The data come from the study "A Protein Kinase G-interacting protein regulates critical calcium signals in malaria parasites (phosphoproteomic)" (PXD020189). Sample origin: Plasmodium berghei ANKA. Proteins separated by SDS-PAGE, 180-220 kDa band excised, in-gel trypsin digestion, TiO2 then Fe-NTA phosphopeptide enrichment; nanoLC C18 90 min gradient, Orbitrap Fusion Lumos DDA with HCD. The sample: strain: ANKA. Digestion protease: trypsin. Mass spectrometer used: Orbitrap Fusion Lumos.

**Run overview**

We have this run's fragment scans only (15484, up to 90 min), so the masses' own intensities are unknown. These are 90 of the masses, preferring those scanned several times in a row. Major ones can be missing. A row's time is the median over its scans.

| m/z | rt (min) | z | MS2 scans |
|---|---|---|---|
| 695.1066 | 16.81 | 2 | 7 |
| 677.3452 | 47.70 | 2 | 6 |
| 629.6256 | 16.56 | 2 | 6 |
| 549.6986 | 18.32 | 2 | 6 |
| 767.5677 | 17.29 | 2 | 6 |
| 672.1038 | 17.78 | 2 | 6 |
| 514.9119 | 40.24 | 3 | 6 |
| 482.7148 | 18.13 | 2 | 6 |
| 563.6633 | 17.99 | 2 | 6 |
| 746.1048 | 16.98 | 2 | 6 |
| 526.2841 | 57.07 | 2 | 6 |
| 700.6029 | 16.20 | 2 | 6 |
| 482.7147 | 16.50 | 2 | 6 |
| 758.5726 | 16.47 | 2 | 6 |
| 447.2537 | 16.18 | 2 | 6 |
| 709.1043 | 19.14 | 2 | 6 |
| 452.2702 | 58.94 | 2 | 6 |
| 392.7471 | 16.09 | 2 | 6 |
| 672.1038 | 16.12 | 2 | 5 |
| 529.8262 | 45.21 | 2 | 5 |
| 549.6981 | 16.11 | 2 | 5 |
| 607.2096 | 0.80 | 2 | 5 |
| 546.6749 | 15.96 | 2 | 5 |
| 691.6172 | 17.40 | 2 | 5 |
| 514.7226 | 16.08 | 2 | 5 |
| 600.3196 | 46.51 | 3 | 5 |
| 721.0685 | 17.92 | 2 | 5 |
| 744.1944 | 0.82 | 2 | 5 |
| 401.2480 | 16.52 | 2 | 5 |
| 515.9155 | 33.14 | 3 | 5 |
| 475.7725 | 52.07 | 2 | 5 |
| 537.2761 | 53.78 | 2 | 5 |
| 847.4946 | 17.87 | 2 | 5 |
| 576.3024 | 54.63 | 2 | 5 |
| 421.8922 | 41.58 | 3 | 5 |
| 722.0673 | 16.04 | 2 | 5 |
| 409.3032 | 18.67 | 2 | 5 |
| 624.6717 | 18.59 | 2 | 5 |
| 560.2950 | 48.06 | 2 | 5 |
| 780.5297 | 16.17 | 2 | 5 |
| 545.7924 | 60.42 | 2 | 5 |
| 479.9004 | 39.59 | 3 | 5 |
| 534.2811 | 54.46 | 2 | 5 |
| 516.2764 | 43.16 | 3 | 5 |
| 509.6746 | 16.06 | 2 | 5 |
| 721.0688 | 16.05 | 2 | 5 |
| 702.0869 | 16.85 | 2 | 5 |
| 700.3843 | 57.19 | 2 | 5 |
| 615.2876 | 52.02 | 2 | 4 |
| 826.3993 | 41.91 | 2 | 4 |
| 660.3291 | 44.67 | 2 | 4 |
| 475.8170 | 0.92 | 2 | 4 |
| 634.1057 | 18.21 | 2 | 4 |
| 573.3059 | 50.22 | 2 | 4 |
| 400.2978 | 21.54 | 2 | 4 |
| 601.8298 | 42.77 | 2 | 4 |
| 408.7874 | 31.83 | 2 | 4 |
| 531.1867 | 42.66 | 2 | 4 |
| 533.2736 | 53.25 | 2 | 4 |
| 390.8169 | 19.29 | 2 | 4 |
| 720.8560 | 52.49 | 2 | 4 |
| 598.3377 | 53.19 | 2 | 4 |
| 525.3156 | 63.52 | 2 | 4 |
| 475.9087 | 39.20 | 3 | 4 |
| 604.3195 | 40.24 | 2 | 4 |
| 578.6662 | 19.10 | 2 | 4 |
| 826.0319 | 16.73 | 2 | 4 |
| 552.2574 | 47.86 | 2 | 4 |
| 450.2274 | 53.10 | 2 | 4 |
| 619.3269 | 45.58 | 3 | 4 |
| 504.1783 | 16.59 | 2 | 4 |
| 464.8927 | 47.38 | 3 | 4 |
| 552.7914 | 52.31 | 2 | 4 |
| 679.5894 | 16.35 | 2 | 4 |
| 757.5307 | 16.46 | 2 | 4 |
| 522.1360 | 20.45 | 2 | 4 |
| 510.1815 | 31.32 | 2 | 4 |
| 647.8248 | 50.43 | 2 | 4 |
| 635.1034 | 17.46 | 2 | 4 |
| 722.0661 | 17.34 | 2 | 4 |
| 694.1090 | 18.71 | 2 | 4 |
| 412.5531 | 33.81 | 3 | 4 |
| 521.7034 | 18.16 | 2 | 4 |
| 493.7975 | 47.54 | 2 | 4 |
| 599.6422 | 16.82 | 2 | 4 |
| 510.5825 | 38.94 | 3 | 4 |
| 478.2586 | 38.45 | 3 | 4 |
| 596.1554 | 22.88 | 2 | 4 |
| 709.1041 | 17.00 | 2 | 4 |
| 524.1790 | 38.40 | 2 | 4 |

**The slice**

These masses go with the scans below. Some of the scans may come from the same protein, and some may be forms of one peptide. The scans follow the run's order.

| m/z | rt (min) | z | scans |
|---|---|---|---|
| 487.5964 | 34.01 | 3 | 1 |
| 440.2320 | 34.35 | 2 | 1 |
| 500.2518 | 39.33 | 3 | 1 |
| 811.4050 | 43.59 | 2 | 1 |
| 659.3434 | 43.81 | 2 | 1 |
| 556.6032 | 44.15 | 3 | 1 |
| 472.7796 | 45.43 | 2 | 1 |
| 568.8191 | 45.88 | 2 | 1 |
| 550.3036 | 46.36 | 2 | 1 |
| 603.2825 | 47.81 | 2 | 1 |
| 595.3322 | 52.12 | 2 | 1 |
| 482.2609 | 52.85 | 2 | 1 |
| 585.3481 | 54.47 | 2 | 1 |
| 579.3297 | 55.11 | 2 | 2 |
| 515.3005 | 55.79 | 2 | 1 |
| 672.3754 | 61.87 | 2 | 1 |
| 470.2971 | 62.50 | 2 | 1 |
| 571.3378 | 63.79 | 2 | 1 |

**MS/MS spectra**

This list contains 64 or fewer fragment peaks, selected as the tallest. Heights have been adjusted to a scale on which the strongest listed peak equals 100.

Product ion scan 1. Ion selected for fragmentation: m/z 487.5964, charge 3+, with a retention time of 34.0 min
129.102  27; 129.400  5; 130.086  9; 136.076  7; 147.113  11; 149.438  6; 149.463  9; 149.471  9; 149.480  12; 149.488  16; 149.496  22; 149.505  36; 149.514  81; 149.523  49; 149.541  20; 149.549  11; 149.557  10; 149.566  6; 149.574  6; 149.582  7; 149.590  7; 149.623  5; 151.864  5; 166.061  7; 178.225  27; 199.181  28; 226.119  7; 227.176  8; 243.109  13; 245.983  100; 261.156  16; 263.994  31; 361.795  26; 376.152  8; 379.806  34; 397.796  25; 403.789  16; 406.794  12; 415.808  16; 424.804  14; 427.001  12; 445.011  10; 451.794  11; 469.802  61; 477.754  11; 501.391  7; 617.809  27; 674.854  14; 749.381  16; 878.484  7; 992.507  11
Ions assigned: 147.113 (y1); 261.156 (y2); 749.381 (y6); 992.507 (y8); 617.809 (y10 2+); 227.176 (b2); 129.102 (y1-H2O); 130.086 (y1-NH3); 199.181 (a2); 136.076 (immonium Y)
Suggested sequence: IINQDKPDYINK (0.90)
Source protein: CCR4-NOT transcription complex subunit 1, putative (PBANKA_0943100, A0A509AIX9)

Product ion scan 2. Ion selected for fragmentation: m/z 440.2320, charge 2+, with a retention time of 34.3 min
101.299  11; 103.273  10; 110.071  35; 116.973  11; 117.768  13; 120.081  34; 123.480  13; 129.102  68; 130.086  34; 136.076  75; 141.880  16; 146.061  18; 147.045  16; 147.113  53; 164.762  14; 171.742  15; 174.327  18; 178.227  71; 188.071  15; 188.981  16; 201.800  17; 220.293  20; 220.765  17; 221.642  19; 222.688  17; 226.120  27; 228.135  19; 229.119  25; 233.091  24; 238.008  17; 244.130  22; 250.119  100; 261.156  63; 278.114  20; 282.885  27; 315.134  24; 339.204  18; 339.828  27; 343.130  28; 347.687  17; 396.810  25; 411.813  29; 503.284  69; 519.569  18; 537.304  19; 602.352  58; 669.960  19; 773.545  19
Ions assigned: -
Suggested sequence: unidentified

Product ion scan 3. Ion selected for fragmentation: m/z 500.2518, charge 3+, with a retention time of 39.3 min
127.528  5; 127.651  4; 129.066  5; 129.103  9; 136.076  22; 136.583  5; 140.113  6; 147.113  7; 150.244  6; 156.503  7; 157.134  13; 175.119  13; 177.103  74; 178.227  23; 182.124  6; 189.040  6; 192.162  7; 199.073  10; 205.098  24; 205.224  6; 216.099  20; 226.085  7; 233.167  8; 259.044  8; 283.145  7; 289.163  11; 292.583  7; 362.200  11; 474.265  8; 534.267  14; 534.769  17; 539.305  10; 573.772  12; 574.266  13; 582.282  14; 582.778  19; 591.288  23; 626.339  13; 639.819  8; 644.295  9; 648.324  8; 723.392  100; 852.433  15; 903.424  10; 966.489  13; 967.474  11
Ions assigned: 175.119 (y1); 289.163 (y2); 539.305 (y4); 626.339 (y5); 723.392 (y6); 362.200 (y6 2+); 852.433 (y7); 534.267 (y9 2+); 591.288 (y10 2+); 205.098 (b2); 582.282 (y10-H2O 2+); 582.778 (y10-NH3 2+); 177.103 (a2); 216.099 (int NT); 534.769 (y9 2+ isotope)
Suggested sequence: GFINTNEPSHINR (0.99)
Source protein: CCR4-NOT transcription complex subunit 1, putative (PBANKA_0943100, A0A509AIX9)

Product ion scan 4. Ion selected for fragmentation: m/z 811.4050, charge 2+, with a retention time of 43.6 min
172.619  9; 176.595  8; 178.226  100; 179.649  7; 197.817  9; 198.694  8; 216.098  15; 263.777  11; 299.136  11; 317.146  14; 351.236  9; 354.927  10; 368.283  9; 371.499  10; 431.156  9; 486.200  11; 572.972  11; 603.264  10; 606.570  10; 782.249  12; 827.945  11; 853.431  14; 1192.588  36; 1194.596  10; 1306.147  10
Ions assigned: 1192.588 (y11); 216.098 (b2); 317.146 (b3); 299.136 (b3-H2O)
Suggested sequence: TNTLSSTNNSDNLLK (0.60)
Source protein: 1-phosphatidylinositol 4-kinase (PBANKA_1109400, A0A509AKC0), if the peptide is right

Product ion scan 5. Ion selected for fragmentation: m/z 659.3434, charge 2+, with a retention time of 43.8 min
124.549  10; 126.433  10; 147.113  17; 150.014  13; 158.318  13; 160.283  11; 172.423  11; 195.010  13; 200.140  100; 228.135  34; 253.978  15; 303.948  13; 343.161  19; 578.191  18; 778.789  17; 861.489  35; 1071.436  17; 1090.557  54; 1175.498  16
Ions assigned: 147.113 (y1); 861.489 (y7); 1090.557 (y9); 228.135 (b2); 343.161 (b3); 200.140 (a2)
Suggested sequence: NIDNPNQIYVK (0.90)
Source protein: CCR4-NOT transcription complex subunit 1, putative (PBANKA_0943100, A0A509AIX9)

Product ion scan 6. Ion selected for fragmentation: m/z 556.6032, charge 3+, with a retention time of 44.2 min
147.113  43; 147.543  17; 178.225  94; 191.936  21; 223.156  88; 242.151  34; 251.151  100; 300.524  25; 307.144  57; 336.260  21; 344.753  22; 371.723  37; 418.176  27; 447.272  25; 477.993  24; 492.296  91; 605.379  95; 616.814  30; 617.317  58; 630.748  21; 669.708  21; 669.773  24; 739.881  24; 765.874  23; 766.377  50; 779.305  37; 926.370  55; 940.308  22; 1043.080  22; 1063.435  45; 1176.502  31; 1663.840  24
Ions assigned: 147.113 (y1); 307.144 (y2); 779.305 (y6); 926.370 (y7); 1063.435 (y8); 765.874 (y12 2+); 251.151 (b2); 492.296 (b4); 605.379 (b5); 371.723 (b6 2+); 616.814 (b10 2+); 418.176 (y3-H2O); 223.156 (a2); 242.151 (int LQ)
Suggested sequence: HLQILHFNNDEC[Carbamidomethyl]K (0.99)
Source protein: 1-phosphatidylinositol 4-kinase (PBANKA_1109400, A0A509AKC0)

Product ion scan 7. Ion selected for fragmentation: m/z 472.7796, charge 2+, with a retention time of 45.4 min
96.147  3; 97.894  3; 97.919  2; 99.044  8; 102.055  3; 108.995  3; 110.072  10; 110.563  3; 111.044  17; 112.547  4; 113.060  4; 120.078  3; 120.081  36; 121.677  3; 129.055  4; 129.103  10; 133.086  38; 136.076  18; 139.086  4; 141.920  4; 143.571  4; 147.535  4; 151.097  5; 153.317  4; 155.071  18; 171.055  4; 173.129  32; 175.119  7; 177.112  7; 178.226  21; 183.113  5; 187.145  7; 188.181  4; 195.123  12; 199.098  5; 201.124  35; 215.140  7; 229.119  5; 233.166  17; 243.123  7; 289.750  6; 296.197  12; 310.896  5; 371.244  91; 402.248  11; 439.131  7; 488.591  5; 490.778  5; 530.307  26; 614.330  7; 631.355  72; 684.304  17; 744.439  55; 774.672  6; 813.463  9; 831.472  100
Ions assigned: 175.119 (y1); 402.248 (y3); 530.307 (y4); 631.355 (y5); 744.439 (y6); 831.472 (y7); 201.124 (b2); 614.330 (y5-NH3); 813.463 (y7-H2O); 183.113 (b2-H2O); 296.197 (b3-H2O); 173.129 (a2); 187.145 (int LT-CO); 215.140 (int LT)
Suggested sequence: ISLTQNLR (0.99)
Source protein: CCR4-NOT transcription complex subunit 1, putative (PBANKA_0943100, A0A509AIX9)

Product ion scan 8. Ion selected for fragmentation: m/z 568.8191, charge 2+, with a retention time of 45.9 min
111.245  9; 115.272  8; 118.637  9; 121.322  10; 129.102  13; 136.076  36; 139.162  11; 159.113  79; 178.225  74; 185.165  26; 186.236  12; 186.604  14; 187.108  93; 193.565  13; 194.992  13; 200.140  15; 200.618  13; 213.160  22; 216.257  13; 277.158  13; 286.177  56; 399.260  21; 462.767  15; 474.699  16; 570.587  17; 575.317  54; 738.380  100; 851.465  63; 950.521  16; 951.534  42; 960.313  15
Ions assigned: 575.317 (y6); 738.380 (y7); 851.465 (y8); 187.108 (b2); 286.177 (b3); 399.260 (b4); 129.102 (y1-H2O); 159.113 (a2); 185.165 (int VL-CO); 213.160 (int VL); 277.158 (int LY); 136.076 (immonium Y)
Suggested sequence: SVVLYGGSNIK (0.90)
Source protein: RNA helicase (PBANKA_1426900, A0A509ARI9)

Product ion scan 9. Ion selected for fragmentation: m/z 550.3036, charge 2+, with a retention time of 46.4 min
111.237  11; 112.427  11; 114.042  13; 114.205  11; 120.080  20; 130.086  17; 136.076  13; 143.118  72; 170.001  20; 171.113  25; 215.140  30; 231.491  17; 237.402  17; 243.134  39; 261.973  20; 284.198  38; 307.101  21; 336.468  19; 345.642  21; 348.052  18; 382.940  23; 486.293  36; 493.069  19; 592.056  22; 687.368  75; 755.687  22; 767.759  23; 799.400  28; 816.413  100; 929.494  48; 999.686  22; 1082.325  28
Ions assigned: 486.293 (y4); 687.368 (y6); 816.413 (y7); 929.494 (y8); 171.113 (b2); 284.198 (b3); 130.086 (y1-NH3); 143.118 (a2); 215.140 (int IE-CO); 243.134 (int IE)
Suggested sequence: GLIESNPIEK (0.90)
Source protein: 1-phosphatidylinositol 4-kinase (PBANKA_1109400, A0A509AKC0)

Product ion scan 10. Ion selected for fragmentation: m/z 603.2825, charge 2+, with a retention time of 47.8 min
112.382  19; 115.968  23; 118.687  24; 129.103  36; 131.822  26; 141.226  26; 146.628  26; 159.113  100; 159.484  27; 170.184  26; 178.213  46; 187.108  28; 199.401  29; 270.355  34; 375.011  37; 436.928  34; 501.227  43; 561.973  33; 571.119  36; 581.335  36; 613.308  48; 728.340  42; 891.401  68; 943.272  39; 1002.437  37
Ions assigned: 613.308 (y4); 728.340 (y5); 891.401 (y6); 187.108 (b2); 1002.437 (y7-NH3); 501.227 (y7-H2O 2+); 159.113 (a2)
Suggested sequence: SVQYDYFQR (0.99)
Source protein: 1-phosphatidylinositol 4-kinase (PBANKA_1109400, A0A509AKC0)

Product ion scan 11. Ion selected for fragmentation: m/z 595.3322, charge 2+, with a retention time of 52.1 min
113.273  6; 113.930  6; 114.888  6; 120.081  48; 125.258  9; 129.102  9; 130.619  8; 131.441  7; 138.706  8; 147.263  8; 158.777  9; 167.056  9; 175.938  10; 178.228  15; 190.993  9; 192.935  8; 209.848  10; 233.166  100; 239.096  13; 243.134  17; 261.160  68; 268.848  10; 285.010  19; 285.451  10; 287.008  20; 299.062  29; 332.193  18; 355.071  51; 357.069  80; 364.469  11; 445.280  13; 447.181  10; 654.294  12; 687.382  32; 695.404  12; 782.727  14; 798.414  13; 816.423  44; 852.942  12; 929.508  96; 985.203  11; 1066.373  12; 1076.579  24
Ions assigned: 332.193 (y3); 445.280 (y4); 687.382 (y6); 816.423 (y7); 1076.579 (y9); 261.160 (b2); 929.508 (b8); 129.102 (y1-H2O); 798.414 (y7-H2O); 233.166 (a2); 243.134 (int LE); 120.081 (immonium F)
Suggested sequence: IFLENQLANK (0.99)
Source protein: CCR4-NOT transcription complex subunit 1, putative (PBANKA_0943100, A0A509AIX9)

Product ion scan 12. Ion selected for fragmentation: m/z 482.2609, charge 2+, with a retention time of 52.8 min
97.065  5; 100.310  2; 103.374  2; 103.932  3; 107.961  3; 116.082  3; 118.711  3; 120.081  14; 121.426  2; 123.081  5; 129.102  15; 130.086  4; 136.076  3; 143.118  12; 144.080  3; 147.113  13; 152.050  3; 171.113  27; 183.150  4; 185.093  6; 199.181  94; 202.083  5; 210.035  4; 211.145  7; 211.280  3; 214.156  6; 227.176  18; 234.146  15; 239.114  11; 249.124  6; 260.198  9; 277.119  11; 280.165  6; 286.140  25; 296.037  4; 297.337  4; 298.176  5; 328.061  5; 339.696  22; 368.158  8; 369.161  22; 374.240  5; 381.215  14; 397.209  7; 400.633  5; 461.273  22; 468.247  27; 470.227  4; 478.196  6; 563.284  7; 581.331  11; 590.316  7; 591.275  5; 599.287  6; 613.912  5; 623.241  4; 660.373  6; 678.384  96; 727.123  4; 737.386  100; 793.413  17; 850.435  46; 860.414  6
Ions assigned: 147.113 (y1); 234.146 (y2); 381.215 (y3); 468.247 (y4); 581.331 (y5); 678.384 (y6); 339.696 (y6 2+); 793.413 (y7); 397.209 (y7 2+); 850.435 (y8); 171.113 (b2); 286.140 (b3); 129.102 (y1-H2O); 130.086 (y1-NH3); 660.373 (y6-H2O); 143.118 (a2); 183.150 (int PL-CO); 211.145 (int PL); 280.165 (int PLS-H2O); 298.176 (int PLS); 120.081 (immonium F)
Suggested sequence: LGDPLSFSK (0.99)
Source protein: 1-phosphatidylinositol 4-kinase (PBANKA_1109400, A0A509AKC0)

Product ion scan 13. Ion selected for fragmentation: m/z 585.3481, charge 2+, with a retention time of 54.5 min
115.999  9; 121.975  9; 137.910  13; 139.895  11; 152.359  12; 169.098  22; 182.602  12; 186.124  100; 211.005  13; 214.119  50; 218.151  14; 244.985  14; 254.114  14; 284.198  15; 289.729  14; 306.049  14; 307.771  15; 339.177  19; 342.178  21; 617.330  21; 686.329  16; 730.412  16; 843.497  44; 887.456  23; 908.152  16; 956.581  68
Ions assigned: 617.330 (y5); 730.412 (y6); 843.497 (y7); 956.581 (y8); 214.119 (b2); 186.124 (a2); 342.178 (int INN)
Suggested sequence: NVILINNIEK (0.90)
Source protein: 1-phosphatidylinositol 4-kinase (PBANKA_1109400, A0A509AKC0)

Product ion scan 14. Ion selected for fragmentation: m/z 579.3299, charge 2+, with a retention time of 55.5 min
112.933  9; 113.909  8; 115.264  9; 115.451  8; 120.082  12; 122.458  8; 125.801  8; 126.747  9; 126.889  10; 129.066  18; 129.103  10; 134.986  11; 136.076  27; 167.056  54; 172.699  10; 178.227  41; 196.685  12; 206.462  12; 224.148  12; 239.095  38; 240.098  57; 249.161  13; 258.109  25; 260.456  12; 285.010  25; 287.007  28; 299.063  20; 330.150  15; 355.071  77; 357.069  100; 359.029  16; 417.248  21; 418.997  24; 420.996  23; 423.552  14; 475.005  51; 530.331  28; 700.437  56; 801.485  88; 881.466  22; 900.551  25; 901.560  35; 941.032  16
Ions assigned: 417.248 (y3); 530.331 (y4); 700.437 (y6); 801.485 (y7); 900.551 (y8); 258.109 (b2); 240.098 (b2-H2O)
Suggested sequence: EQVTGILLER (0.99)
Source protein: CCR4-NOT transcription complex subunit 1, putative (PBANKA_0943100, A0A509AIX9)

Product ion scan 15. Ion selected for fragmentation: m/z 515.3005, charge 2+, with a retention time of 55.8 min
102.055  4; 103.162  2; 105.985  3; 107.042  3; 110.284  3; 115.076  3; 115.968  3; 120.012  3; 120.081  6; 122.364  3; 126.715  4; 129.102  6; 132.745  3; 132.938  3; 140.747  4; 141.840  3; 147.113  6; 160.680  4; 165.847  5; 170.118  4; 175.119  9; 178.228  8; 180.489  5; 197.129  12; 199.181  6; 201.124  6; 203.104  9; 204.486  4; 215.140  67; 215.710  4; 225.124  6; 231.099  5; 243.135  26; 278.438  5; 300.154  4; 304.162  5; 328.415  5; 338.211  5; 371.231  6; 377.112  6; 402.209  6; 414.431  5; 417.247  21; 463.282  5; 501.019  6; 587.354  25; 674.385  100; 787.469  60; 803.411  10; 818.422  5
Ions assigned: 175.119 (y1); 304.162 (y2); 417.247 (y3); 587.354 (y5); 674.385 (y6); 787.469 (y7); 243.135 (b2); 225.124 (b2-H2O); 338.211 (b3-H2O); 102.055 (a1); 215.140 (a2); 201.124 (int IS); 371.231 (int ISAV)
Suggested sequence: EIISAVLER (0.99)
Source protein: CCR4-NOT transcription complex subunit 1, putative (PBANKA_0943100, A0A509AIX9)

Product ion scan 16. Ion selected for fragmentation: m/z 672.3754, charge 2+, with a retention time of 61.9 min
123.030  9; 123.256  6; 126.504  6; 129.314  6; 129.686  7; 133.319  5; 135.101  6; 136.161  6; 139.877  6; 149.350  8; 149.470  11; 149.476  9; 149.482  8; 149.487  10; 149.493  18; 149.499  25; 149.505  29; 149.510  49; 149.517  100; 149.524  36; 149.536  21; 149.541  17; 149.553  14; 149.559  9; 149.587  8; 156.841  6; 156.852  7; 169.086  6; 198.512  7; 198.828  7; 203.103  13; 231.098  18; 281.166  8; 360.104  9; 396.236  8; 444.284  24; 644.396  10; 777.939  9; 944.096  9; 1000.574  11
Ions assigned: 444.284 (y4); 644.396 (y6); 1000.574 (y9); 231.098 (b2); 203.103 (a2)
Suggested sequence: TELNEISLPLSK (0.65)
Source protein: CCR4-NOT transcription complex subunit 1, putative (PBANKA_0943100, A0A509AIX9), if the peptide is right

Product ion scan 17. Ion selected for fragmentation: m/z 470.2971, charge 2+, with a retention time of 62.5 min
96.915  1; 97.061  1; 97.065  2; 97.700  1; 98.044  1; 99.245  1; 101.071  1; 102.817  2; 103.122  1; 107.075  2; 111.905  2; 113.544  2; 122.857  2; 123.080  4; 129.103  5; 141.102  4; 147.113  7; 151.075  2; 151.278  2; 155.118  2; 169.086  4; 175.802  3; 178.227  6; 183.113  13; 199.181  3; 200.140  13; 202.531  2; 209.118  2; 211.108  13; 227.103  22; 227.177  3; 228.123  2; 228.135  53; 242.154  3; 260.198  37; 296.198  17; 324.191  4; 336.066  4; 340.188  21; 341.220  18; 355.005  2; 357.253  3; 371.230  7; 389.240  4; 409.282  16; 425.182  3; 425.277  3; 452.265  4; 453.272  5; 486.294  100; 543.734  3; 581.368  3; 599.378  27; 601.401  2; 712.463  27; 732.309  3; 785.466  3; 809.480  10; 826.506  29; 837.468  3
Ions assigned: 147.113 (y1); 260.198 (y2); 389.240 (y3); 486.294 (y4); 599.378 (y5); 712.463 (y6); 826.506 (y7); 228.135 (b2); 341.220 (b3); 129.103 (y1-H2O); 371.230 (y3-H2O); 581.368 (y5-H2O); 809.480 (y7-NH3); 211.108 (b2-NH3); 324.191 (b3-NH3); 200.140 (a2); 199.181 (int LL-CO); 227.103 (int PE); 227.177 (int LL); 340.188 (int LPE); 453.272 (int LLPE)
Suggested sequence: INLLPEIK (0.99)
Source protein: CCR4-NOT transcription complex subunit 1, putative (PBANKA_0943100, A0A509AIX9)

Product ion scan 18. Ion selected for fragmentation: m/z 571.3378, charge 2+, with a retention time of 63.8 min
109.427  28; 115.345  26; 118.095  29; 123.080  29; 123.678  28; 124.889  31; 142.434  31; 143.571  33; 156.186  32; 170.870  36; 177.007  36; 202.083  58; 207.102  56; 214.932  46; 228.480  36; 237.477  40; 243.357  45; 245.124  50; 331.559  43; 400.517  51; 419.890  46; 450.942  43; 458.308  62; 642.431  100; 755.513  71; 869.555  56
Ions assigned: 458.308 (y4); 642.431 (y6); 755.513 (y7); 869.555 (y8); 202.083 (b2); 245.124 (a3)
Suggested sequence: SNANIIAGLIR (0.99)
Source protein: CCR4-NOT transcription complex subunit 1, putative (PBANKA_0943100, A0A509AIX9)

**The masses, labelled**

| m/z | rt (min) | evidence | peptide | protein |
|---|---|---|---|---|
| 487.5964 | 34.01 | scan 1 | IINQDKPDYINK | CCR4-NOT transcription complex subunit 1, putative (A0A509AIX9) |
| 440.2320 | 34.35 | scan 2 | unlabelled | - |
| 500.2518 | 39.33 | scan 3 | GFINTNEPSHINR | CCR4-NOT transcription complex subunit 1, putative (A0A509AIX9) |
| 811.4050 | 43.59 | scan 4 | TNTLSSTNNSDNLLK (uncertain) | 1-phosphatidylinositol 4-kinase (A0A509AKC0), if the peptide is right |
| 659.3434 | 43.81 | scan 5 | NIDNPNQIYVK | CCR4-NOT transcription complex subunit 1, putative (A0A509AIX9) |
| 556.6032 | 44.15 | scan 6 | HLQILHFNNDEC[Carbamidomethyl]K | 1-phosphatidylinositol 4-kinase (A0A509AKC0) |
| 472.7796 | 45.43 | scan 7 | ISLTQNLR | CCR4-NOT transcription complex subunit 1, putative (A0A509AIX9) |
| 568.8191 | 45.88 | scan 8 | SVVLYGGSNIK | RNA helicase (A0A509ARI9) |
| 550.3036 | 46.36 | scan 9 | GLIESNPIEK | 1-phosphatidylinositol 4-kinase (A0A509AKC0) |
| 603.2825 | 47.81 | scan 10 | SVQYDYFQR | 1-phosphatidylinositol 4-kinase (A0A509AKC0) |
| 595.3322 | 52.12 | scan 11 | IFLENQLANK | CCR4-NOT transcription complex subunit 1, putative (A0A509AIX9) |
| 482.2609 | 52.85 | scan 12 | LGDPLSFSK | 1-phosphatidylinositol 4-kinase (A0A509AKC0) |
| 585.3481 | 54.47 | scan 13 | NVILINNIEK | 1-phosphatidylinositol 4-kinase (A0A509AKC0) |
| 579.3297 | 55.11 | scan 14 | EQVTGILLER | CCR4-NOT transcription complex subunit 1, putative (A0A509AIX9) |
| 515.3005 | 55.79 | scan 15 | EIISAVLER | CCR4-NOT transcription complex subunit 1, putative (A0A509AIX9) |
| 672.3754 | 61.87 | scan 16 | TELNEISLPLSK (uncertain) | CCR4-NOT transcription complex subunit 1, putative (A0A509AIX9), if the peptide is right |
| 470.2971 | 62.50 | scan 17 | INLLPEIK | CCR4-NOT transcription complex subunit 1, putative (A0A509AIX9) |
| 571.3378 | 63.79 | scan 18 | SNANIIAGLIR | CCR4-NOT transcription complex subunit 1, putative (A0A509AIX9) |

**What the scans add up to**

- Scans 1, 3, 5, 7, 11, 14, 15, 17 and 18: 9 peptides of CCR4-NOT transcription complex subunit 1, putative (PBANKA_0943100, A0A509AIX9). These scans cover residues 413-425, 864-875, 1018-1026, 1078-1085, 1507-1517, 1528-1537, 1883-1893, 2451-2458 and 2603-2612 of its 2957 residues. Scan 16 may belong here too.
- Scans 6, 9, 10, 12 and 13: 5 peptides of 1-phosphatidylinositol 4-kinase (PBANKA_1109400, A0A509AKC0). These scans cover residues 127-136, 541-550, 683-691, 807-819 and 1538-1546 of its 1552 residues. Scan 4 may belong here too.